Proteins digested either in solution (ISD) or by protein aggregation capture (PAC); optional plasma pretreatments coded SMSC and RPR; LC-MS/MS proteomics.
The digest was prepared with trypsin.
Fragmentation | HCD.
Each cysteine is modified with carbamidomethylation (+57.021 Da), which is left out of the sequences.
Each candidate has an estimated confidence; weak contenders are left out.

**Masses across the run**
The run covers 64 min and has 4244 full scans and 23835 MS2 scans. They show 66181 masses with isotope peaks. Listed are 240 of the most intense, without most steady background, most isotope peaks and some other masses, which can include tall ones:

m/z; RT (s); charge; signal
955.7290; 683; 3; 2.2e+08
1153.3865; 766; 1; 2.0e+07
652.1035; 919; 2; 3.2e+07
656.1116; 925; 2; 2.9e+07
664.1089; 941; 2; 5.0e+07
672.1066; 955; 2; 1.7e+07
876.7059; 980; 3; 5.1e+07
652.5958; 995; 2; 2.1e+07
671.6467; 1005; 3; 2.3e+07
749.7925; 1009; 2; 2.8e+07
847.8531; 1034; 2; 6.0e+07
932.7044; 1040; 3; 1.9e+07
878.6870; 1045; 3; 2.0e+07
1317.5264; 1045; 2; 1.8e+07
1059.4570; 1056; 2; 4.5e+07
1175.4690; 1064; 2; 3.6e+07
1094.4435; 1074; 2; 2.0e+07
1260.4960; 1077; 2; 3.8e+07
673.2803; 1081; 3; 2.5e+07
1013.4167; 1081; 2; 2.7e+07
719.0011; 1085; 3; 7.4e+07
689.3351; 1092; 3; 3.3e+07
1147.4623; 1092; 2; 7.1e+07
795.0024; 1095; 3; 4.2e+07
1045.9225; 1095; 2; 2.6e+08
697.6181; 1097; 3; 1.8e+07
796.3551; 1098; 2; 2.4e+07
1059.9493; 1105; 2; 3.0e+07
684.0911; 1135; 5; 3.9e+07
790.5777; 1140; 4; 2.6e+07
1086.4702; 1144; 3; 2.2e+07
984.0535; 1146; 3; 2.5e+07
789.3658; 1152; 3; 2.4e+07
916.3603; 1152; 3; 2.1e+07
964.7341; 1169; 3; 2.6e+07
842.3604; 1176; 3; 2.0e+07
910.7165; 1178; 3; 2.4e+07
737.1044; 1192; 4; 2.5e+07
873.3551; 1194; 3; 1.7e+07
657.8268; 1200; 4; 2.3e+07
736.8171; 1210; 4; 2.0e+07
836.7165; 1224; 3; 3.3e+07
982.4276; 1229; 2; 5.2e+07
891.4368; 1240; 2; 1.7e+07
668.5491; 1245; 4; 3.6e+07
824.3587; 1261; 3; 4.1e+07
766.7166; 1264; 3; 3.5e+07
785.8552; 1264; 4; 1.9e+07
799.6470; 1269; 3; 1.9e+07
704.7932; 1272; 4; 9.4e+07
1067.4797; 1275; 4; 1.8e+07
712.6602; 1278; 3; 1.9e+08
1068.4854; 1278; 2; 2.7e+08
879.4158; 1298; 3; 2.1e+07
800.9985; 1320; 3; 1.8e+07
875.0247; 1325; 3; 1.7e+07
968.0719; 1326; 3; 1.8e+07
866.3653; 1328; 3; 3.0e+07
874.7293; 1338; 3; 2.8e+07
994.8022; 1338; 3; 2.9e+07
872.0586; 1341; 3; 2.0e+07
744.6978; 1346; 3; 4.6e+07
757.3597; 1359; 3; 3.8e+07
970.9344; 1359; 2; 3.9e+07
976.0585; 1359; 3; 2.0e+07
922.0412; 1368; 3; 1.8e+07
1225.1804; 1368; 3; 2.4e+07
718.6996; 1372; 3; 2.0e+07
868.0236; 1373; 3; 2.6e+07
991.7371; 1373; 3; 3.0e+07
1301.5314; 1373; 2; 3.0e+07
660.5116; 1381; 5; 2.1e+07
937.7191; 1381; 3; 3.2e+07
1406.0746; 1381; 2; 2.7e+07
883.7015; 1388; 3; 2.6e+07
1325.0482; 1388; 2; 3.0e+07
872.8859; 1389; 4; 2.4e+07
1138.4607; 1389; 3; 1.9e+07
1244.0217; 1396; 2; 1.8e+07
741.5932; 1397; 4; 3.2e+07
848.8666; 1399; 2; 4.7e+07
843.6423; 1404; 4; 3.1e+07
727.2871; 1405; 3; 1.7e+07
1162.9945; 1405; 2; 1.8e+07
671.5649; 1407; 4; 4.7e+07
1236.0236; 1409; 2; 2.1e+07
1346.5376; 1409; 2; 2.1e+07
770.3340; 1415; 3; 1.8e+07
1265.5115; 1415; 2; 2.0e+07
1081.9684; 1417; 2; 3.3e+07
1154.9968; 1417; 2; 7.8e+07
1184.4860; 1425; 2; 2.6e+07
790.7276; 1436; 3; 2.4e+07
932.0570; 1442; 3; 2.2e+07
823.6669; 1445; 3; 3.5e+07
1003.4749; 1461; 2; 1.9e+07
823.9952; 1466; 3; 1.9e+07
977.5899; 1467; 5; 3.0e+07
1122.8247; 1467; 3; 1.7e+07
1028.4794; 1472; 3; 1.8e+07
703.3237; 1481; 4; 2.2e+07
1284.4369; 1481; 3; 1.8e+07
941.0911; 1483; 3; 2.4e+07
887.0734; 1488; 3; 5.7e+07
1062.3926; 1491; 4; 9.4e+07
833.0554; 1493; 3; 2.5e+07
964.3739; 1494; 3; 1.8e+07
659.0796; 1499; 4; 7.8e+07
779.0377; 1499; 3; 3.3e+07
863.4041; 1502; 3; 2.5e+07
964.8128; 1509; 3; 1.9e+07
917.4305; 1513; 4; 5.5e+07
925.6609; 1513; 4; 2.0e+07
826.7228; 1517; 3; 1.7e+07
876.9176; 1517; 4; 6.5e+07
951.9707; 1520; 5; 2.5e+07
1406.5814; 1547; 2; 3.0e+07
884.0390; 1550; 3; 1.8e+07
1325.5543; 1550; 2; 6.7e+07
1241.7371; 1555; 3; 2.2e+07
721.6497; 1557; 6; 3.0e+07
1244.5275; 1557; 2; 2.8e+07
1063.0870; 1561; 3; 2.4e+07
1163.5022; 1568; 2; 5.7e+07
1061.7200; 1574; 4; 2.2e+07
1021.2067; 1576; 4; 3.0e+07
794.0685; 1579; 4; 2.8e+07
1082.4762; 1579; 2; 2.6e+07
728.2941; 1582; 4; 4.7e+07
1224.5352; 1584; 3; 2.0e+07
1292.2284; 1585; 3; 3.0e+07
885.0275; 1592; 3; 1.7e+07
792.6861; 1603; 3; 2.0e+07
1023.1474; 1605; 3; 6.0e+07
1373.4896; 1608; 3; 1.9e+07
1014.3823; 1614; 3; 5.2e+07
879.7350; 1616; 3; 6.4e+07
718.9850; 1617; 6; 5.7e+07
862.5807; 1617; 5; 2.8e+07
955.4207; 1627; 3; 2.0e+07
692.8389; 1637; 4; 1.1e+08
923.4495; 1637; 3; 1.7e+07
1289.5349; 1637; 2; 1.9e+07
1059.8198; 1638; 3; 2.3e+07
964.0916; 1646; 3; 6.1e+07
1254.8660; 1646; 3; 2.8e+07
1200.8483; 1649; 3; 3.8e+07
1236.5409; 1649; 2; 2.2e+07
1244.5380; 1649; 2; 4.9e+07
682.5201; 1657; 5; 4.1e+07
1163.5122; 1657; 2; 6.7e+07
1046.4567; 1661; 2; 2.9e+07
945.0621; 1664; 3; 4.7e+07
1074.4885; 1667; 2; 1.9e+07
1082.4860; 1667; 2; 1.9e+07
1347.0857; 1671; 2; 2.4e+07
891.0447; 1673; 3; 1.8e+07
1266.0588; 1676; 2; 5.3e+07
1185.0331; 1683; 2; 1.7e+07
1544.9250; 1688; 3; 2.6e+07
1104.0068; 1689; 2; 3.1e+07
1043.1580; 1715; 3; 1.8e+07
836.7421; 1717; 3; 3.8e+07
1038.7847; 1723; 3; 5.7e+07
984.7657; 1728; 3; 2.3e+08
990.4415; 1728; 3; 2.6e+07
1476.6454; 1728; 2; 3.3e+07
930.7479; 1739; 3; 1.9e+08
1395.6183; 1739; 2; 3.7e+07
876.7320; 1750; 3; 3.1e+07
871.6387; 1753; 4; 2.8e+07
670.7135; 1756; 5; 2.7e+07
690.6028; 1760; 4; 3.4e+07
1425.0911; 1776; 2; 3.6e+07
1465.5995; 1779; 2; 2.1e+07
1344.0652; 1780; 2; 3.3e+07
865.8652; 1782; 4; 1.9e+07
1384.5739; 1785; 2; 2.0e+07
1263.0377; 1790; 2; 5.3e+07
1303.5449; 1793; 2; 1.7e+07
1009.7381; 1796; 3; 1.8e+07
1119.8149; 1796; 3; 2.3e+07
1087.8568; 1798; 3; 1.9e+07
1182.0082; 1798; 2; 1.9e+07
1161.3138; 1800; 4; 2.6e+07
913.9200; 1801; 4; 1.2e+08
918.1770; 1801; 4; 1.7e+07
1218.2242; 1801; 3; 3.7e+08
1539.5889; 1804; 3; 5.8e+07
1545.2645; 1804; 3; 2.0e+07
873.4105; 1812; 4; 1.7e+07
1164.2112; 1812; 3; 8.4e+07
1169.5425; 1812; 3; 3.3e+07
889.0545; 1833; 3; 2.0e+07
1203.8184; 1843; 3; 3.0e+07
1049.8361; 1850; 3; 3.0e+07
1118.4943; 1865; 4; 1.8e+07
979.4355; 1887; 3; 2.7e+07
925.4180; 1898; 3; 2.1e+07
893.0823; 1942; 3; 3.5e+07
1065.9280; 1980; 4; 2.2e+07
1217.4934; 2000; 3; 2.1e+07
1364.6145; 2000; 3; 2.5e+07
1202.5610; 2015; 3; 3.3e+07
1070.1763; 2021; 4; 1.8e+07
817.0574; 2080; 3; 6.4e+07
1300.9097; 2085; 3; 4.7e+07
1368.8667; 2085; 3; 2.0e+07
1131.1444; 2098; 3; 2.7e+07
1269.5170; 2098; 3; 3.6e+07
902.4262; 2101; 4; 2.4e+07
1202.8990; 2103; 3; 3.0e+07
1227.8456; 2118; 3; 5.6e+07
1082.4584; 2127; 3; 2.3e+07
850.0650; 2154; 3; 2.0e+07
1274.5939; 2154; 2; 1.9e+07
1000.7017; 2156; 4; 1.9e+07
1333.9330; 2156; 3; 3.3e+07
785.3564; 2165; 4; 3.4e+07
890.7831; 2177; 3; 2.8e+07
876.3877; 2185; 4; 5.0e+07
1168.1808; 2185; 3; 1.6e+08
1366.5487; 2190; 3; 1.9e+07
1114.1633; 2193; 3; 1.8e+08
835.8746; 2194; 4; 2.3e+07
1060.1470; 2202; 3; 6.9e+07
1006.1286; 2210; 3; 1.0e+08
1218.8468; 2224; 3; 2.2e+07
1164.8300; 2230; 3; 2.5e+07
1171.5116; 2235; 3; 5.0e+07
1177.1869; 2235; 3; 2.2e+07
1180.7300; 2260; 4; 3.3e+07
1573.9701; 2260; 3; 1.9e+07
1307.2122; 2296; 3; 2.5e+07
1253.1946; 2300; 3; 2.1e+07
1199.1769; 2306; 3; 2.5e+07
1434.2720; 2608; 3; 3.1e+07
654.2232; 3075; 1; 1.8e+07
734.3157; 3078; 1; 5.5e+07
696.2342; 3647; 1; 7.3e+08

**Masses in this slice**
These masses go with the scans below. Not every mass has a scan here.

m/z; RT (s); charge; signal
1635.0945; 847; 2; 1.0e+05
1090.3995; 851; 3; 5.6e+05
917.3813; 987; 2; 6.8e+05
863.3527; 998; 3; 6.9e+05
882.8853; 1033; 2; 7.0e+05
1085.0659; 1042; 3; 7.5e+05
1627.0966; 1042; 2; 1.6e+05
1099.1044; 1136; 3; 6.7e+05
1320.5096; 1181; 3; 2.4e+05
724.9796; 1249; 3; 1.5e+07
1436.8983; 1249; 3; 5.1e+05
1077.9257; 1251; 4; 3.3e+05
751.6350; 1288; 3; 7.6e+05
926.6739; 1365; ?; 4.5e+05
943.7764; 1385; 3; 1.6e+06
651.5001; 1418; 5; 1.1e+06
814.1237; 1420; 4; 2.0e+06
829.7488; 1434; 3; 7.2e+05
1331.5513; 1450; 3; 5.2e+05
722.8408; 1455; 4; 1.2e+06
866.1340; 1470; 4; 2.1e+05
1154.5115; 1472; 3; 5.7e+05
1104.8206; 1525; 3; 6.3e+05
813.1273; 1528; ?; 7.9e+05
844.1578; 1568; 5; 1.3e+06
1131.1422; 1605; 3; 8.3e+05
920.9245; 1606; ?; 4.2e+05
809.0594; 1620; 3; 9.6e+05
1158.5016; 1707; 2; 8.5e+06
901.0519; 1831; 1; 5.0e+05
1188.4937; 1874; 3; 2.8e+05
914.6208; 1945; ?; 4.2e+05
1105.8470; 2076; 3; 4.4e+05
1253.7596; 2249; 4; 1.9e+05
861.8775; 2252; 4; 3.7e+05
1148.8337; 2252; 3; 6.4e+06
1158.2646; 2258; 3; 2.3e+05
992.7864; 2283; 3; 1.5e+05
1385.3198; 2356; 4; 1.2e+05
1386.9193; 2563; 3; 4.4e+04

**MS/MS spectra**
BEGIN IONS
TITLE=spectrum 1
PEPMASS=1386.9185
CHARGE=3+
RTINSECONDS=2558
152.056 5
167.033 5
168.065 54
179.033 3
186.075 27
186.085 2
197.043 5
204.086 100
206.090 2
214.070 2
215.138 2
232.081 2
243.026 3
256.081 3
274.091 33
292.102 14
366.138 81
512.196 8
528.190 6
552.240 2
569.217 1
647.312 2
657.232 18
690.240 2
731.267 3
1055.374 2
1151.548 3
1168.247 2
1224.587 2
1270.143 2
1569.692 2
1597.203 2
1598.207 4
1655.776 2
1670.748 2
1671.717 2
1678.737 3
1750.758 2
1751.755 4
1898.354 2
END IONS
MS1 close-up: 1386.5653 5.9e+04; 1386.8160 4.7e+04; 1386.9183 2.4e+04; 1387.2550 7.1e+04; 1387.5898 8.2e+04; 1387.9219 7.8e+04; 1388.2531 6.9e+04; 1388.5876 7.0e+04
Top hit: none found

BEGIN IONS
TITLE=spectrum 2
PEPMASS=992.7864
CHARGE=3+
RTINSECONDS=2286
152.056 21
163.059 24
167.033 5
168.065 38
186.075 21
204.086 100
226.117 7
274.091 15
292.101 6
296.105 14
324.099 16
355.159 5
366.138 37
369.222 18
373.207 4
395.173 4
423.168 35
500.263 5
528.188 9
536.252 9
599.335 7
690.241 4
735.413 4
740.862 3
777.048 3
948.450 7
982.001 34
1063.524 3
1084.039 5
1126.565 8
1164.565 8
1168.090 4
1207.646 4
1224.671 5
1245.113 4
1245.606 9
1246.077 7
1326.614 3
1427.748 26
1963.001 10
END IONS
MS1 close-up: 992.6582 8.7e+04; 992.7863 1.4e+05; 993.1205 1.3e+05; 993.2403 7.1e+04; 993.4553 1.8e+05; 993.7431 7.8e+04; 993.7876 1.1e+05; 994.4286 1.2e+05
Top hit: CYVIPLNTSIVMPPR plus an N-glycan near 1216 Da; its composition is open
Assignment confidence: very likely
Fragment annotation:
y3: 369.222
y4: 500.263
y5: 599.335
y11: 1224.671
b2: 324.099
b3: 423.168
b4: 536.252
y11-NH3: 1207.646
a2: 296.105
a3: 395.173
HexNAc-2H2O oxonium: 168.065
HexNAc-H2O oxonium: 186.075
HexNAc oxonium: 204.086
HexHexNAc oxonium: 366.138
Hex2HexNAc oxonium: 528.188
Y1²⁺: 982.001
Y3²⁺: 1164.565
Y5²⁺: 1326.614
Y1: 1963.001

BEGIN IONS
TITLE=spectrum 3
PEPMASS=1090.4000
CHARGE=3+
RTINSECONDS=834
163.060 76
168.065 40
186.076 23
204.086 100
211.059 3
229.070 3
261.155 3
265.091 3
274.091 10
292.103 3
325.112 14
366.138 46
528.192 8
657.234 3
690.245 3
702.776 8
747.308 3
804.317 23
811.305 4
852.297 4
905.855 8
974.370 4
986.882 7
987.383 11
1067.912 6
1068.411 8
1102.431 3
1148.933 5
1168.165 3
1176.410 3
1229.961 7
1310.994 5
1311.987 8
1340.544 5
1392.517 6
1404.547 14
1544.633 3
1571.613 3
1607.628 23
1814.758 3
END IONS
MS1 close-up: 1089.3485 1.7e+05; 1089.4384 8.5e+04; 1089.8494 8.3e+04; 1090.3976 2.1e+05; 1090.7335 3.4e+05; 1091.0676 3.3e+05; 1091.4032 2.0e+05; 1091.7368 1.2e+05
Top hit: NSTGAYCGM[Oxidation]GENK carrying about 1865 Da of N-glycan of unsettled composition
Assignment confidence: very likely
Fragment annotation:
y2: 261.155
y8: 974.370
y10: 1102.431
b8: 811.305
y7-CH4SO: 747.308
HexNAc-2H2O oxonium: 168.065
HexNAc-H2O oxonium: 186.076
HexNAc oxonium: 204.086
HexHexNAc oxonium: 366.138
Hex2HexNAc oxonium: 528.192
Y0²⁺: 702.776
Y1²⁺: 804.317
Y2²⁺: 905.855
Y3²⁺: 986.882
Y4²⁺: 1067.912
Y5²⁺: 1148.933
Y0: 1404.547
Y1: 1607.628
Y3²⁺ isotope: 987.383
Y4²⁺ isotope: 1068.411

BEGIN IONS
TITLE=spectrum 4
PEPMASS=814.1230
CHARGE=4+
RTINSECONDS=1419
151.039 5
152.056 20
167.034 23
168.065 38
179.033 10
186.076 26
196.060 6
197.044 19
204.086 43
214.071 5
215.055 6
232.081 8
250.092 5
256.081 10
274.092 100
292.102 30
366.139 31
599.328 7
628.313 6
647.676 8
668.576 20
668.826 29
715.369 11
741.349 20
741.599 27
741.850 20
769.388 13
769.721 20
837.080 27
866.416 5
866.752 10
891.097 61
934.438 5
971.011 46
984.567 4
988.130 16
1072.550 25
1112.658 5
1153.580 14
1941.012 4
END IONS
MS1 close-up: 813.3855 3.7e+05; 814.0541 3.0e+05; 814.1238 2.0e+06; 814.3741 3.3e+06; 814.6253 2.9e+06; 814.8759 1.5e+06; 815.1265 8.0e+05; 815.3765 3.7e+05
Top hit: not identified

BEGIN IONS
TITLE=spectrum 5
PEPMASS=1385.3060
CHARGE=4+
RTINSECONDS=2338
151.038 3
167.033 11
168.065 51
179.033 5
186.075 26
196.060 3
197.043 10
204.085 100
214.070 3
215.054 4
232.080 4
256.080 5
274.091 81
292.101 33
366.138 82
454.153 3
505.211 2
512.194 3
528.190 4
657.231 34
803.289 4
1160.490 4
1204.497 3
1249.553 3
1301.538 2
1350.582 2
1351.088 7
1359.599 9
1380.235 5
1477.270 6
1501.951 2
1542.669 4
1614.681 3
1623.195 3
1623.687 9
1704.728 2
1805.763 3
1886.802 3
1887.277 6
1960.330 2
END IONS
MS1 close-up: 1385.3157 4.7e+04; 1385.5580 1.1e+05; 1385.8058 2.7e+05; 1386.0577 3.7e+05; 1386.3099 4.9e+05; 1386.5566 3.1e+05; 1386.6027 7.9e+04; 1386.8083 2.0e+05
Top hit: unidentified

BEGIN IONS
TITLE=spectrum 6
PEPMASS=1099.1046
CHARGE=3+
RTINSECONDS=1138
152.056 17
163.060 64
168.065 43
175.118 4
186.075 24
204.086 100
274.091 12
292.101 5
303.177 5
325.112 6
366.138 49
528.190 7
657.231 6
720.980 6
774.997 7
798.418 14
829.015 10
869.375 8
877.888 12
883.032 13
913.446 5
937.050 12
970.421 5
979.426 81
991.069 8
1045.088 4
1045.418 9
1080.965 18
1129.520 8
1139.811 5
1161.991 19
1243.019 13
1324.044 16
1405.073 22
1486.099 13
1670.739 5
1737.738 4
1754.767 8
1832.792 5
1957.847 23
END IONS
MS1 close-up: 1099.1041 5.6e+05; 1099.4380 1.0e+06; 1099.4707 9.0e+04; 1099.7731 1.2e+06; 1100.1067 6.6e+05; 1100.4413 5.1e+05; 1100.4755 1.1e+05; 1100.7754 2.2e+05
Top hit: GYYNQSEDGSHTLQR carrying about 1541 Da of N-glycan of unsettled composition
Assignment confidence: very likely
Fragment annotation:
y1: 175.118
y2: 303.177
y7: 798.418
y8: 913.446
y10: 1129.520
HexNAc-2H2O oxonium: 168.065
HexNAc-H2O oxonium: 186.075
HexNAc oxonium: 204.086
HexHexNAc oxonium: 366.138
Hex2HexNAc oxonium: 528.190
Y2³⁺: 720.980
Y3³⁺: 774.997
Y4³⁺: 829.015
Y0²⁺: 877.888
Y5³⁺: 883.032
Y1²⁺: 979.426
Y2²⁺: 1080.965
Y3²⁺: 1161.991
Y4²⁺: 1243.019
Y5²⁺: 1324.044
Y0: 1754.767
Y1: 1957.847

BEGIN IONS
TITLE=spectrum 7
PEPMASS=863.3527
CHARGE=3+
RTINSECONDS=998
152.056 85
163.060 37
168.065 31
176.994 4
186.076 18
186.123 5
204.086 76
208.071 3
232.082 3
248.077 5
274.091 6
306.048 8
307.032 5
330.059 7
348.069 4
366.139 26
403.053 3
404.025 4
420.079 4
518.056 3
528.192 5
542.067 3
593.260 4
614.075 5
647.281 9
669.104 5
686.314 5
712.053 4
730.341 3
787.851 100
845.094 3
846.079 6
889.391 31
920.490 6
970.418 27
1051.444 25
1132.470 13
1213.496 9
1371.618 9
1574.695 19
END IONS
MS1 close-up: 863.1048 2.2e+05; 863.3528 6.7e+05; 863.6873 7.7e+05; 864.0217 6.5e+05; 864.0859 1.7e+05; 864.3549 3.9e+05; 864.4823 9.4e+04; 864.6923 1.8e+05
Top hit: none found

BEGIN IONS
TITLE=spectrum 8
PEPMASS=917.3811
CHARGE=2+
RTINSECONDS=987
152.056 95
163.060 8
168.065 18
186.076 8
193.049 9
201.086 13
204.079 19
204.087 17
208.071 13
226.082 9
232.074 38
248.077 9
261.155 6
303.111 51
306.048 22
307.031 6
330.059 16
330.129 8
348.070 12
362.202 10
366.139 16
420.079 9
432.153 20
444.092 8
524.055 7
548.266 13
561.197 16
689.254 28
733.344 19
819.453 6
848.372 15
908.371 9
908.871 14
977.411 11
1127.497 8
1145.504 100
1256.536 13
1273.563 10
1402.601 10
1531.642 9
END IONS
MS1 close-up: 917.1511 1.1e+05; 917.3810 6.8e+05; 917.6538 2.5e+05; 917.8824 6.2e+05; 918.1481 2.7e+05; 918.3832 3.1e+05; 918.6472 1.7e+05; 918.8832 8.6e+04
Top hit: CAAEEQPAEDGQGETNK
Assignment confidence: near certain
Fragment annotation:
y2: 261.155
y3: 362.202
y5: 548.266
y7: 733.344
y8: 848.372
y9: 977.411
y11: 1145.504
y12: 1273.563
y13: 1402.601
y14: 1531.642
b2: 232.074
b3: 303.111
b4: 432.153
b5: 561.197
b6: 689.254
y11-H2O: 1127.497
y12-NH3: 1256.536
a2: 204.079
precursor-H2O²⁺: 908.371
precursor-NH3²⁺: 908.871
internal AE: 201.086
internal AEE: 330.129

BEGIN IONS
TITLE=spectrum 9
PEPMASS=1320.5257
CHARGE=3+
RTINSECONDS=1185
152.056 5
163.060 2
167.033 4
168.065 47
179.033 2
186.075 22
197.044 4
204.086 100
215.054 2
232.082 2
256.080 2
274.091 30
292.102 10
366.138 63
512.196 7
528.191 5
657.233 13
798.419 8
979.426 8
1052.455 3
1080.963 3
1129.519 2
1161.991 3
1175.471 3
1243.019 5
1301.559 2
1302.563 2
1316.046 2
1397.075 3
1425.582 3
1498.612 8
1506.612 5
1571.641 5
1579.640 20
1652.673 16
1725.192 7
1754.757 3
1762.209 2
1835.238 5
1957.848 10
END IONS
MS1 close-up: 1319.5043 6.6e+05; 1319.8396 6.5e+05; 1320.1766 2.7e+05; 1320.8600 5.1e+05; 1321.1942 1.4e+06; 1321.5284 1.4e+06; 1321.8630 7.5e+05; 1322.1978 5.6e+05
Top hit: unknown

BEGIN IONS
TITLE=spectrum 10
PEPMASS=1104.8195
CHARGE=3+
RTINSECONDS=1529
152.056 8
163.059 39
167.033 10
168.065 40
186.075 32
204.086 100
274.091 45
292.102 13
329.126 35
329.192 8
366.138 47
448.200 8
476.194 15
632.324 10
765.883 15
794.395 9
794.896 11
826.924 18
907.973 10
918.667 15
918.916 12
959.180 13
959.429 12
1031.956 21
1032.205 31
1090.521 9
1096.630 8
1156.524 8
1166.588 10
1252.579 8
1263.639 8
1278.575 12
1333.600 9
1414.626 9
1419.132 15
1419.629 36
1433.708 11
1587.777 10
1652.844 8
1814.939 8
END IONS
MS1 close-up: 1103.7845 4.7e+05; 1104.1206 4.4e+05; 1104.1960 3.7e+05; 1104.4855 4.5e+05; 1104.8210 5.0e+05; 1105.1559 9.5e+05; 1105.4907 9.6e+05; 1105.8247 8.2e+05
Top hit: CPAFPNSCTCTQDSVGPP[Oxidation]GPP[Oxidation]GP[Oxidation]AGGP[Oxidation]GAKGPR
Assignment confidence: long shot
Fragment annotation:
y3: 329.192
y13: 1166.588
y14: 1263.639
y14²⁺: 632.324
y16: 1433.708
y17²⁺: 765.883
y18: 1587.777
y18²⁺: 794.395
y29²⁺: 1419.132
b3: 329.126
b4: 476.194
a4: 448.200
y18²⁺ isotope: 794.896
y29²⁺ isotope: 1419.629

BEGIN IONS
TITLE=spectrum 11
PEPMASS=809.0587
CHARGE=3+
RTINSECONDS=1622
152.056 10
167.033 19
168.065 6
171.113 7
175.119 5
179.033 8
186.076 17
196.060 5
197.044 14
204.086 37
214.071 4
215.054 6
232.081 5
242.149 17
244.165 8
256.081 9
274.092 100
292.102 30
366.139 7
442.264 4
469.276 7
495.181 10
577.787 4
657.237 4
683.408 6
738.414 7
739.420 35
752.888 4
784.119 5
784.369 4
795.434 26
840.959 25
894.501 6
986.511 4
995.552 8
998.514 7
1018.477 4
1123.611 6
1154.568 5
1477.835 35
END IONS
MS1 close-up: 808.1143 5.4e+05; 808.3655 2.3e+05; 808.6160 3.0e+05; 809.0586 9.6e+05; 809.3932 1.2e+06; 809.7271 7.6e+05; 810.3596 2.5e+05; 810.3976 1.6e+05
Top hit: VAALQTVGPTAGPAPK, carrying O-linked sugar of composition HexNAc1Hex1NeuAc2 (+947.323 Da) at an undetermined site
Assignment confidence: very likely
Fragment annotation:
y2: 244.165
y5: 469.276
y8: 738.414
y9: 795.434
y10: 894.501
y11: 995.552
y12: 1123.611
b2: 171.113
b3: 242.149
b7: 683.408
HexNAc-2H2O oxonium: 168.065
HexNAc-H2O oxonium: 186.076
HexNAc oxonium: 204.086
NeuAc-H2O oxonium: 274.092
NeuAc oxonium: 292.102
HexHexNAc oxonium: 366.139
HexHexNAcNeuAc oxonium: 657.237
Y0²⁺: 739.420
Y1²⁺: 840.959
Y0: 1477.835
internal LQTV: 442.264

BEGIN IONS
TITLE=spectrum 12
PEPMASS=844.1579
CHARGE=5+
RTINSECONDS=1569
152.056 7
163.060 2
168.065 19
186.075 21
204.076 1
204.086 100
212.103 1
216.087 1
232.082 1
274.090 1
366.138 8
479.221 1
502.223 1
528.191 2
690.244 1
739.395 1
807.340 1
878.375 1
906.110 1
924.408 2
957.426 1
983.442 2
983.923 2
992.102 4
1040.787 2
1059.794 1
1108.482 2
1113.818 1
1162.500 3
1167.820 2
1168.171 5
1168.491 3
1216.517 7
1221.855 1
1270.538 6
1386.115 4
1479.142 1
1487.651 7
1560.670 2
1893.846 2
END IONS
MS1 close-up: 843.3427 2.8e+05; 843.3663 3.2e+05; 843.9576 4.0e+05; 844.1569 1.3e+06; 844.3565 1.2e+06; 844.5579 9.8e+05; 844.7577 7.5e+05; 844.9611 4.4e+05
Top hit: no peptide assigned

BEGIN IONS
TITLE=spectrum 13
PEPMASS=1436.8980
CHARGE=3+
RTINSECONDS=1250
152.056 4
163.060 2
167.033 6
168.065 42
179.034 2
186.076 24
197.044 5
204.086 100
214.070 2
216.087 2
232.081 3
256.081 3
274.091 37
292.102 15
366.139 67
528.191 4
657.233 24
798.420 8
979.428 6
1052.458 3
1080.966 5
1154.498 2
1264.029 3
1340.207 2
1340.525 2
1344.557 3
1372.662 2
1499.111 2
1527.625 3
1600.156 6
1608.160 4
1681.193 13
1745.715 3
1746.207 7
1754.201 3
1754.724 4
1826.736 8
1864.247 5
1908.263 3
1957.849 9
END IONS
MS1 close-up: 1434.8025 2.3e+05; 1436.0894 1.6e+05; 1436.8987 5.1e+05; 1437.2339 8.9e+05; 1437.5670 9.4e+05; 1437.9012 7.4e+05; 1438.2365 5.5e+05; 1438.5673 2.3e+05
Top hit: unknown

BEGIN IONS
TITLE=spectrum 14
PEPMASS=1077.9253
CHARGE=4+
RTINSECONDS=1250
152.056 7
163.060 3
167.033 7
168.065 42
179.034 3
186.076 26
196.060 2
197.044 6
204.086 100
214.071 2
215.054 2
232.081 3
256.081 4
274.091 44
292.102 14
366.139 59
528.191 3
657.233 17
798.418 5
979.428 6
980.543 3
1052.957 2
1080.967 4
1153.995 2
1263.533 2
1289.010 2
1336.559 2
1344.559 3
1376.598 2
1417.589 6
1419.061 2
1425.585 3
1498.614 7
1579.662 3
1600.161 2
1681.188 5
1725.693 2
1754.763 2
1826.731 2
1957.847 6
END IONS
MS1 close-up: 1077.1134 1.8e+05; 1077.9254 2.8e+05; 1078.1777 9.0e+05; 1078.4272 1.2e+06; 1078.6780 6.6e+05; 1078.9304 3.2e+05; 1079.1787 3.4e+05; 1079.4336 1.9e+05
Top hit: unassigned

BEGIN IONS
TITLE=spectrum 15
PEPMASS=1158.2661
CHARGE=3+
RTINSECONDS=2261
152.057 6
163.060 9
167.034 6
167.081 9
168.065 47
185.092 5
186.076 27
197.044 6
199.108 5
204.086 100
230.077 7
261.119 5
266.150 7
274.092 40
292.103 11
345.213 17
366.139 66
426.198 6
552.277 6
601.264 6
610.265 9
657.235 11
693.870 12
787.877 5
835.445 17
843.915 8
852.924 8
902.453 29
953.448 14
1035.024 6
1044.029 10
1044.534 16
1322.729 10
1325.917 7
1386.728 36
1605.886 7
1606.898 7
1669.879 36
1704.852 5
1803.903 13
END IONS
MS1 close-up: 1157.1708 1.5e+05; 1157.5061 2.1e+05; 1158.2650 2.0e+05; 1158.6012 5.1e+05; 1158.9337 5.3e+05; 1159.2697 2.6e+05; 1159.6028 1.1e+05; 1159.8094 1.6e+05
Top hit: AGSKPPSCPAPGPTGAASIVPSVPGM[Oxidation]ALDLSQIPTK
Assignment confidence: toss-up
Fragment annotation:
y3: 345.213
y13: 1386.728
y13²⁺: 693.870
y16: 1669.879
y16²⁺: 835.445
b10: 953.448
b19²⁺: 852.924
b20: 1803.903
b20²⁺: 902.453
b23²⁺: 1044.029
y13-CH4SO: 1322.729
y16-CH4SO: 1605.886
b19-H2O²⁺: 843.915
b23-H2O²⁺: 1035.024
internal PAP: 266.150
internal PGM[Oxidation]ALD: 601.264
internal PPSCPA: 610.265
b23²⁺ isotope: 1044.534
y16-CH4SO isotope: 1606.898

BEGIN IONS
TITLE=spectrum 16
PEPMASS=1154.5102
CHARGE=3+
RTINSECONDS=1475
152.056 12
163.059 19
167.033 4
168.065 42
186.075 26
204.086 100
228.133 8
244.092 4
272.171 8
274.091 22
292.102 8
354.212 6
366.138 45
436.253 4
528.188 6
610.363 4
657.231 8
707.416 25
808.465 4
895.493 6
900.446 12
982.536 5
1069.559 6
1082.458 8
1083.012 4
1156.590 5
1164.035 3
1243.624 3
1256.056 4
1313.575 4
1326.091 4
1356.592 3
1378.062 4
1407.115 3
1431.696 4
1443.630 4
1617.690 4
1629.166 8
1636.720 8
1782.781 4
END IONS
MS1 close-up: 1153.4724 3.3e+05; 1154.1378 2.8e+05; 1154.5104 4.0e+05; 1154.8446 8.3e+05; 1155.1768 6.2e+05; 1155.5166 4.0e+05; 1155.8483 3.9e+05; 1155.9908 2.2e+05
Top hit: LNSSSSSSSNSSNEREDFDSTSSSSSTPPLQPR
Assignment confidence: very likely
Fragment annotation:
y2: 272.171
y5: 610.363
y6: 707.416
y6²⁺: 354.212
y7: 808.465
y8: 895.493
y9: 982.536
y10: 1069.559
y11: 1156.590
y12: 1243.624
y14: 1431.696
y23²⁺: 1256.056
y25²⁺: 1356.592
y27²⁺: 1443.630
y31²⁺: 1617.690
b2: 228.133
b27²⁺: 1378.062
internal PPLQ: 436.253

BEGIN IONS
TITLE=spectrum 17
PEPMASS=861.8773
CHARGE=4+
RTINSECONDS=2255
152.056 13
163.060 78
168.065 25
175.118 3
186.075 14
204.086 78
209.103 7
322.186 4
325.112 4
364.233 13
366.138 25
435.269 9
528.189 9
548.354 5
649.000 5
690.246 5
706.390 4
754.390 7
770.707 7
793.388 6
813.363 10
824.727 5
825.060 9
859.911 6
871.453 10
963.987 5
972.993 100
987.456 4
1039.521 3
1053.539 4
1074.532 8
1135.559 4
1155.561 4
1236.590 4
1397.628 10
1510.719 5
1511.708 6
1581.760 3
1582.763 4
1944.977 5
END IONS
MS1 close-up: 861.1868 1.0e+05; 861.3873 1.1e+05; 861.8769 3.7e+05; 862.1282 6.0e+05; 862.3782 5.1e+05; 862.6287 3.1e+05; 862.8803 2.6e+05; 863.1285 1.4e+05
Top hit: LLHALGGDDFLGMLN[Glycan:HexNAc2Hex8]R
Assignment confidence: very likely
Fragment annotation:
y1: 175.118
b3: 364.233
b4: 435.269
b5: 548.354
b10: 1039.521
HexNAc-2H2O oxonium: 168.065
HexNAc-H2O oxonium: 186.075
HexNAc oxonium: 204.086
HexHexNAc oxonium: 366.138
Hex2HexNAc oxonium: 528.189
Y1³⁺: 649.000
Y3³⁺: 770.707
Y4³⁺: 824.727
Y0²⁺: 871.453
Y1²⁺: 972.993
Y2²⁺: 1074.532
Y3²⁺: 1155.561
Y4²⁺: 1236.590
Y1: 1944.977
internal HA: 209.103
internal LHA: 322.186
Y4³⁺ isotope: 825.060

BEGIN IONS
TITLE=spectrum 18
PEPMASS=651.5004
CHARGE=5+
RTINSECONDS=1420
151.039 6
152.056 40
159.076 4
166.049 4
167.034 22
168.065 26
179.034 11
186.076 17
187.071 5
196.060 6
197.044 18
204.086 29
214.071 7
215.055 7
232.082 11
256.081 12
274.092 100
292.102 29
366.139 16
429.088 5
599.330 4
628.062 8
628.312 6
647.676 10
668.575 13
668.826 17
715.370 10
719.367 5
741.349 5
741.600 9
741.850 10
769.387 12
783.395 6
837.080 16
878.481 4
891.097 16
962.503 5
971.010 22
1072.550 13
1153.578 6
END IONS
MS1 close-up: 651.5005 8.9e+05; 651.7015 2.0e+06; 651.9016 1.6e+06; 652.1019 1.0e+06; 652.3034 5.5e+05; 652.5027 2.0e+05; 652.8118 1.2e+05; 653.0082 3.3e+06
Top hit: none found

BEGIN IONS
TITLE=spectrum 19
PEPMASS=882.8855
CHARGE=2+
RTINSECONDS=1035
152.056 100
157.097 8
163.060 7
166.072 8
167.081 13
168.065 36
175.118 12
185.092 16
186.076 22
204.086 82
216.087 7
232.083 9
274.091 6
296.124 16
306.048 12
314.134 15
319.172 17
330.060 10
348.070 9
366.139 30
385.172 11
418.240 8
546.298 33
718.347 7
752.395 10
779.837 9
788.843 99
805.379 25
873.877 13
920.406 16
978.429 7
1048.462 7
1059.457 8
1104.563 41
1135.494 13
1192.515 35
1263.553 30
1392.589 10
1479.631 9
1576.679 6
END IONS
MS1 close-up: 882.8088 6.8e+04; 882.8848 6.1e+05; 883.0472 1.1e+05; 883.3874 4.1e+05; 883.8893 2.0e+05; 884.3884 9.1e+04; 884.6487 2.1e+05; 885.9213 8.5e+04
Top hit: STPSEAGSQDSGDGAVGSR
Assignment confidence: near certain
Fragment annotation:
y1: 175.118
y3: 319.172
y4: 418.240
y6: 546.298
y8: 718.347
y9: 805.379
y10: 920.406
y11: 1048.462
y12: 1135.494
y13: 1192.515
y14: 1263.553
y15: 1392.589
y16: 1479.631
y17: 1576.679
y17²⁺: 788.843
y17-H2O²⁺: 779.837
precursor-H2O²⁺: 873.877
internal VG: 157.097
internal PS-H2O: 167.081
internal PS: 185.092
internal PSE-H2O: 296.124
internal PSE: 314.134
internal PSEA: 385.172

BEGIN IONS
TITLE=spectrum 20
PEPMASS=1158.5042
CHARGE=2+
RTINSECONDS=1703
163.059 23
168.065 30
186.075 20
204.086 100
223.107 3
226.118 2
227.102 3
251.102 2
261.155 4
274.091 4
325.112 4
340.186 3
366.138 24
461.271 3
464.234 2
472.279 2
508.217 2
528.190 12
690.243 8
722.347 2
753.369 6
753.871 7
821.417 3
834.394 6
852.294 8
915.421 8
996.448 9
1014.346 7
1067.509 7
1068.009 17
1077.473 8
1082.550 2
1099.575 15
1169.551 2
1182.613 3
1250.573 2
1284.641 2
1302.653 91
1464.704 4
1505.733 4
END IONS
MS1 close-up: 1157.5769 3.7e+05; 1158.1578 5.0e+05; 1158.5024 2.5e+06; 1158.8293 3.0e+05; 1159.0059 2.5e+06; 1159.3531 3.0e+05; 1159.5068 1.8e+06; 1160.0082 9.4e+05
Top hit: SYAGFLTVNK carrying about 1216 Da of N-glycan of unsettled composition
Assignment confidence: very likely
Fragment annotation:
y2: 261.155
y4: 461.271
b2: 251.102
b5-H2O: 508.217
b7-H2O: 722.347
b8-H2O: 821.417
a2: 223.107
HexNAc-2H2O oxonium: 168.065
HexNAc-H2O oxonium: 186.075
HexNAc oxonium: 204.086
HexHexNAc oxonium: 366.138
Hex2HexNAc oxonium: 528.190
Y2²⁺: 753.369
Y3²⁺: 834.394
Y4²⁺: 915.421
Y5²⁺: 996.448
Y0: 1099.575
Y1: 1302.653
Y2: 1505.733
Y2²⁺ isotope: 753.871

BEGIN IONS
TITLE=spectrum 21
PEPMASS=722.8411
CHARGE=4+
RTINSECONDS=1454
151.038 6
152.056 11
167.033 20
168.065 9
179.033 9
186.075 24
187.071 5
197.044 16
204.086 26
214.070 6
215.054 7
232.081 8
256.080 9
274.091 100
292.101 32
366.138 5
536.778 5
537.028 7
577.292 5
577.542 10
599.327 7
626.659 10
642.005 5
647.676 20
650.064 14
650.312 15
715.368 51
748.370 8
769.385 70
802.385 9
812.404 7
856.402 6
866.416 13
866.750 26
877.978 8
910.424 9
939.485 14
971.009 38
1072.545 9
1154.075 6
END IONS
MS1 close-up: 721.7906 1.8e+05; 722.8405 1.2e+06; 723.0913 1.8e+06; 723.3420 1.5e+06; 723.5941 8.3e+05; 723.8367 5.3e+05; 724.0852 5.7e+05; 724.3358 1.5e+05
Top hit: no confident match

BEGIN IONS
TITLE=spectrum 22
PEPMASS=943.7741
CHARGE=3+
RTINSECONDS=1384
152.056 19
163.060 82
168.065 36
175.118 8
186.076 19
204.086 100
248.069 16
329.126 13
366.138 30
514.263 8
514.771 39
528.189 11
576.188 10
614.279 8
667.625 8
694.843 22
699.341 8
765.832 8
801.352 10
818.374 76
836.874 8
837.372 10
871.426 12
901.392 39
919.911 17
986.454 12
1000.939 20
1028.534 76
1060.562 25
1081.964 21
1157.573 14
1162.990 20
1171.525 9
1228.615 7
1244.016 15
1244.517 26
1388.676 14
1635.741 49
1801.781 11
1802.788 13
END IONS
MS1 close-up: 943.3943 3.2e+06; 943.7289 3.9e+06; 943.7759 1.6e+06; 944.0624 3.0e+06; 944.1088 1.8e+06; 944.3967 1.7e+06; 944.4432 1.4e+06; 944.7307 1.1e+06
Top hit: RLEDGQTADGQTEEAAEPGEQLQTQK
Assignment confidence: very likely
Fragment annotation:
y9: 1028.534
y9²⁺: 514.771
y10: 1157.573
y11: 1228.615
b4: 514.263
b6: 699.341
b8: 871.426
b9: 986.454
b11: 1171.525
b14²⁺: 765.832
b15²⁺: 801.352
b16²⁺: 836.874
b17: 1801.781
b17²⁺: 901.392
b16²⁺ isotope: 837.372
b17 isotope: 1802.788

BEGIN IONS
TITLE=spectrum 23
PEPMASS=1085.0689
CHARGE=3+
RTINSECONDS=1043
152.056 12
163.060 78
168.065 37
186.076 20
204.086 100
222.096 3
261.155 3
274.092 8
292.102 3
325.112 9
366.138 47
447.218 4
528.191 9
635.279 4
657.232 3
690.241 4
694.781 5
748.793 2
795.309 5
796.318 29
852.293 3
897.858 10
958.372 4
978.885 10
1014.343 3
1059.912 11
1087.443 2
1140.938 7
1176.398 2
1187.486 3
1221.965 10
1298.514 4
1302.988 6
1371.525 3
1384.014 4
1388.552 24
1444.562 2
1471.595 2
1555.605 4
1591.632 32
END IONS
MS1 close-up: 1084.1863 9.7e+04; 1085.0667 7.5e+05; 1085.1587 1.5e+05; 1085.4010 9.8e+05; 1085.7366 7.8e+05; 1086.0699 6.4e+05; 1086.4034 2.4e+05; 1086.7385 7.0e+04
Top hit: NSTGAYCGMGENK, glycosylated (about 1865 Da of glycan, composition uncertain)
Assignment confidence: very likely
Fragment annotation:
y2: 261.155
y4: 447.218
y6: 635.279
y7: 795.309
y8: 958.372
y11: 1187.486
HexNAc-2H2O oxonium: 168.065
HexNAc-H2O oxonium: 186.076
HexNAc oxonium: 204.086
HexHexNAc oxonium: 366.138
Hex2HexNAc oxonium: 528.191
Y0²⁺: 694.781
Y1²⁺: 796.318
Y2²⁺: 897.858
Y3²⁺: 978.885
Y4²⁺: 1059.912
Y5²⁺: 1140.938
Y0: 1388.552
Y1: 1591.632

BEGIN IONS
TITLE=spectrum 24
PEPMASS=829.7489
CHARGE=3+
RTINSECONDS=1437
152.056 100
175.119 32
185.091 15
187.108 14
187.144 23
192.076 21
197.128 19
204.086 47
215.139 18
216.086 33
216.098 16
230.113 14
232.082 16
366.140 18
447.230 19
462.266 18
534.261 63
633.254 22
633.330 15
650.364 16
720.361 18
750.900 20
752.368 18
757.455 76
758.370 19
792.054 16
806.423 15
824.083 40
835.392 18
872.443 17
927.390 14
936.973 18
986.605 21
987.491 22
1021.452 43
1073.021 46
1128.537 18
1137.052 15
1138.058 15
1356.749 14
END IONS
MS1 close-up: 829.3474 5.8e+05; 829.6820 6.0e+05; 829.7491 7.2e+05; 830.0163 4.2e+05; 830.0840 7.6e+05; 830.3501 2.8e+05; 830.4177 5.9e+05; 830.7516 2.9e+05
Top hit: ITQGNTEDQGSGPSETKPVVSISR
Assignment confidence: near certain
Fragment annotation:
y1: 175.119
y4: 462.266
y7: 757.455
y9: 986.605
y12²⁺: 650.364
y13: 1356.749
y15²⁺: 750.900
y17²⁺: 872.443
y18²⁺: 936.973
y19²⁺: 987.491
y21²⁺: 1073.021
y22²⁺: 1137.052
y22³⁺: 758.370
y23³⁺: 792.054
b2: 215.139
y16-NH3²⁺: 806.423
y22-NH3²⁺: 1128.537
b2-H2O: 197.128
a2: 187.144
internal PS: 185.091
internal VS: 187.108
internal NT: 216.098
internal TQ: 230.113

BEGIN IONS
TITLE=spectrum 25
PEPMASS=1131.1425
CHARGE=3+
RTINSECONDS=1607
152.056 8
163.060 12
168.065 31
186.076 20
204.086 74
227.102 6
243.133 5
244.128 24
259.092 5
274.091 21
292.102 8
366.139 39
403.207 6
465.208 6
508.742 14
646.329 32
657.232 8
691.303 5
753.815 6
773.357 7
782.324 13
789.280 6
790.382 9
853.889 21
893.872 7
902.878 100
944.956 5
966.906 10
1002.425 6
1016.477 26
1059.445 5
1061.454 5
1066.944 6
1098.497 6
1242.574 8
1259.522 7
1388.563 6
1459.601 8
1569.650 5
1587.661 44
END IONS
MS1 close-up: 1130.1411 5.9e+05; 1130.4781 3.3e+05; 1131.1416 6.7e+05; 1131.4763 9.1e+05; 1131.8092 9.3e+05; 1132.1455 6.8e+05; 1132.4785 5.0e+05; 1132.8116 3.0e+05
Top hit: LEEGVASDEEAEEAQPGSGPS[Phospho]PEPEGSPPAHPQ
Assignment confidence: very likely
Fragment annotation:
y2: 244.128
y6: 646.329
y8: 790.382
y10: 1016.477
y10²⁺: 508.742
y12: 1242.574
y14²⁺: 753.815
y15²⁺: 782.324
y18²⁺: 902.878
y19²⁺: 966.906
y20²⁺: 1002.425
y21²⁺: 1066.944
b2: 243.133
b10: 1059.445
b12: 1259.522
b13: 1388.563
b14: 1459.601
b15: 1587.661
y2-NH3: 227.102
y8-NH3: 773.357
y18-H3PO4²⁺: 853.889
y18-H2O²⁺: 893.872
b15-H2O: 1569.650
internal EE: 259.092
internal PPAH: 403.207

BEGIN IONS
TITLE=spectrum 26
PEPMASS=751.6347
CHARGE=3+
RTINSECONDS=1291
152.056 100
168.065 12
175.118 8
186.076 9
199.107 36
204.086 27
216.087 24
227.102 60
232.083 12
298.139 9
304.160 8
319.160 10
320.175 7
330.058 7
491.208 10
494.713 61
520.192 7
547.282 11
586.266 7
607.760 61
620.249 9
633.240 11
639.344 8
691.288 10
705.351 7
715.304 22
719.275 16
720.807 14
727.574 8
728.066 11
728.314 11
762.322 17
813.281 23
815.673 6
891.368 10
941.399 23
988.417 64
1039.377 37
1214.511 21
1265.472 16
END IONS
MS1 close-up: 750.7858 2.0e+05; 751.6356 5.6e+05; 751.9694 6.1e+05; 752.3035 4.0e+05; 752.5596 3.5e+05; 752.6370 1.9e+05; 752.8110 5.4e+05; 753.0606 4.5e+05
Top hit: KS[Phospho]CVEEPEPEPEAAEGDGDK
Assignment confidence: very likely
Fragment annotation:
y3: 319.160
y5: 491.208
y6: 620.249
y7: 691.288
y8: 762.322
y9: 891.368
y10: 988.417
y10²⁺: 494.713
y12: 1214.511
y12²⁺: 607.760
y14²⁺: 720.807
b6: 813.281
b8: 1039.377
b8²⁺: 520.192
b10: 1265.472
b10²⁺: 633.240
b5-H3PO4: 586.266
b6-H3PO4: 715.304
b8-H3PO4: 941.399
internal EP-CO: 199.107
internal EP: 227.102
internal PEA: 298.139

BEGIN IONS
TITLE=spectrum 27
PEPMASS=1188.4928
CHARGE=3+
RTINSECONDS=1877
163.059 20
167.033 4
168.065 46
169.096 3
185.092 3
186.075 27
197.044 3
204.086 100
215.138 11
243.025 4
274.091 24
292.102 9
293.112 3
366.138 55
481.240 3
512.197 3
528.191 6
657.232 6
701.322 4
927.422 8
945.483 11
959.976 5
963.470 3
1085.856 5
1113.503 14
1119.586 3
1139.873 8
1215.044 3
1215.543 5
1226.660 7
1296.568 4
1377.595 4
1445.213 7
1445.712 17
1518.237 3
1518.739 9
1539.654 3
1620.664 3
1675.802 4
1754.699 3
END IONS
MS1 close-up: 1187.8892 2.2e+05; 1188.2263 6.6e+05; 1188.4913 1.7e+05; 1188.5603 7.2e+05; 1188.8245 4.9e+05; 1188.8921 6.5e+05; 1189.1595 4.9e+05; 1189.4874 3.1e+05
Top hit: none found

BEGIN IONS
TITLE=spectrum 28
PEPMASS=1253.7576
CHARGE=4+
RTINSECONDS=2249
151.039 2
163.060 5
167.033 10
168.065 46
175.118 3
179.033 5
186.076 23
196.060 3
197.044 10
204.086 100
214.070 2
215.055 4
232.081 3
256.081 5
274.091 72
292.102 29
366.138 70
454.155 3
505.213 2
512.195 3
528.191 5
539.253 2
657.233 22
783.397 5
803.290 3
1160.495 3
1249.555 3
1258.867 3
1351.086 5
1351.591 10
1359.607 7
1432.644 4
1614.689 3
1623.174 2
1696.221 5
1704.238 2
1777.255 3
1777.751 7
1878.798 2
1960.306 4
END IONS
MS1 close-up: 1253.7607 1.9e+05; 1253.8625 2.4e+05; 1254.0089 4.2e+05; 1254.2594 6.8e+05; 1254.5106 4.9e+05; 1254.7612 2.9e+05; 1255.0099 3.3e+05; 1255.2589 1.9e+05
Top hit: unknown

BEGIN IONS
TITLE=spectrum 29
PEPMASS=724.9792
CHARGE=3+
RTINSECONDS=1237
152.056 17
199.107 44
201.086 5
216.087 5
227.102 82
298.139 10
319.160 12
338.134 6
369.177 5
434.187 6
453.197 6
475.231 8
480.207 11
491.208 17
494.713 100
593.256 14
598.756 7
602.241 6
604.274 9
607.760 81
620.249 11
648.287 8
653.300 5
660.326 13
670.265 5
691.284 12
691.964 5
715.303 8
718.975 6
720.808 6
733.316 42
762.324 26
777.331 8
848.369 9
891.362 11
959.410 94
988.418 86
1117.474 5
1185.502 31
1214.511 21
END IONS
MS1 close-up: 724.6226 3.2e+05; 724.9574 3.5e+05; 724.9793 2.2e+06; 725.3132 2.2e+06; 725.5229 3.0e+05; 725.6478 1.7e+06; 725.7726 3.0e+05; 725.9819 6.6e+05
Compared with scan 26, the neutral mass is about 79.97 Da lighter. The peaks in common include that scan's y7, y8, y9, y10, y10²⁺, y12, y12²⁺ and y14²⁺. Moved by the same mass, divided by the ion's charge: scan 26's b6 to 733.316, b8 to 959.410, b8²⁺ to 480.207, b10 to 1185.502, b10²⁺ to 593.256.
Top hit: KSCVEEPEPEPEAAEGDGDK
Assignment confidence: near certain
Fragment annotation:
y3: 319.160
y4: 434.187
y5: 491.208
y6: 620.249
y7: 691.284
y8: 762.324
y9: 891.362
y10: 988.418
y10²⁺: 494.713
y12: 1214.511
y12²⁺: 607.760
y14²⁺: 720.808
b4: 475.231
b5: 604.274
b6: 733.316
b8: 959.410
b8²⁺: 480.207
b10: 1185.502
b10²⁺: 593.256
y6-H2O: 602.241
y12-H2O²⁺: 598.756
b2-NH3: 199.107
b6-H2O: 715.303
precursor-H2O³⁺: 718.975
internal EA: 201.086
internal EP: 227.102
internal PEA: 298.139
internal PEAA: 369.177
internal EPEP: 453.197

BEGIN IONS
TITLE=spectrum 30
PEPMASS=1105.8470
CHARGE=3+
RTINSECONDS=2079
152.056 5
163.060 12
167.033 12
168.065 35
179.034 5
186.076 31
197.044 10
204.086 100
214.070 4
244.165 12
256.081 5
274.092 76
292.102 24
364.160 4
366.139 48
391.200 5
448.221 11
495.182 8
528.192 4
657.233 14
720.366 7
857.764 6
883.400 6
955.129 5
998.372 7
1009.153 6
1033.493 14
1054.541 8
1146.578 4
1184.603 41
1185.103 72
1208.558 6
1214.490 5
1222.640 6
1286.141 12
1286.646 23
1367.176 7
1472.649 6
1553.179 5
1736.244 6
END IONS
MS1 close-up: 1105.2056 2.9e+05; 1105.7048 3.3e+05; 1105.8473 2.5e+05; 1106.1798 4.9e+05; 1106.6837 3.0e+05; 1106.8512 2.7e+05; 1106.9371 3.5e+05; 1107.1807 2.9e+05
Top hit: unassigned

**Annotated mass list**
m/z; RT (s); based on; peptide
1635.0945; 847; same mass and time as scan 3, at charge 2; NSTGAYCGM[Oxidation]GENK carrying about 1865 Da of N-glycan of unsettled composition
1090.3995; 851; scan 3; NSTGAYCGM[Oxidation]GENK, glycosylated (about 1865 Da of glycan, composition uncertain)
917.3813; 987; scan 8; CAAEEQPAEDGQGETNK
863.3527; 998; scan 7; no label
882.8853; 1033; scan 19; STPSEAGSQDSGDGAVGSR
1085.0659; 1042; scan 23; NSTGAYCGMGENK carrying about 1865 Da of N-glycan of unsettled composition
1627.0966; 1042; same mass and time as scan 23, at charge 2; NSTGAYCGMGENK carrying about 1865 Da of N-glycan of unsettled composition
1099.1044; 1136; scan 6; GYYNQSEDGSHTLQR, glycosylated (about 1541 Da of glycan, composition uncertain)
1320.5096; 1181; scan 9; no label
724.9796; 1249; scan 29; KSCVEEPEPEPEAAEGDGDK
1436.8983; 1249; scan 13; no label
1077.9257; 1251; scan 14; no label
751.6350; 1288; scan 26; KS[Phospho]CVEEPEPEPEAAEGDGDK
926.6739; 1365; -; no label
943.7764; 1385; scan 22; RLEDGQTADGQTEEAAEPGEQLQTQK
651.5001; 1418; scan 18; no label
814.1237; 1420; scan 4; no label
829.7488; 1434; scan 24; ITQGNTEDQGSGPSETKPVVSISR
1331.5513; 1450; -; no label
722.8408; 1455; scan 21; no label
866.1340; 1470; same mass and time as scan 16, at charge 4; LNSSSSSSSNSSNEREDFDSTSSSSSTPPLQPR
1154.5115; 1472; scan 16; LNSSSSSSSNSSNEREDFDSTSSSSSTPPLQPR
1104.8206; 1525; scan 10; CPAFPNSCTCTQDSVGPP[Oxidation]GPP[Oxidation]GP[Oxidation]AGGP[Oxidation]GAKGPR (only a guess)
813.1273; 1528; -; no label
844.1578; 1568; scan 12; no label
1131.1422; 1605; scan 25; LEEGVASDEEAEEAQPGSGPS[Phospho]PEPEGSPPAHPQ
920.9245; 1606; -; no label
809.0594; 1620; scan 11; VAALQTVGPTAGPAPK + O-linked sugar of composition HexNAc1Hex1NeuAc2 (+947.323 Da) (site open)
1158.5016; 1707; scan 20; SYAGFLTVNK with an N-glycan of about 1216 Da, composition not settled
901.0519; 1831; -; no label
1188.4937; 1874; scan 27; no label
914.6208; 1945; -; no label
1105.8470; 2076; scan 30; no label
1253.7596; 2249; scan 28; no label
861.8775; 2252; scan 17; LLHALGGDDFLGMLN[Glycan:HexNAc2Hex8]R
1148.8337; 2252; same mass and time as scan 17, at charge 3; LLHALGGDDFLGMLN[Glycan:HexNAc2Hex8]R
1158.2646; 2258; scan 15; AGSKPPSCPAPGPTGAASIVPSVPGM[Oxidation]ALDLSQIPTK (uncertain)
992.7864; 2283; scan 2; CYVIPLNTSIVMPPR carrying about 1216 Da of N-glycan of unsettled composition
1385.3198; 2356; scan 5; no label
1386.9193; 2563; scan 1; no label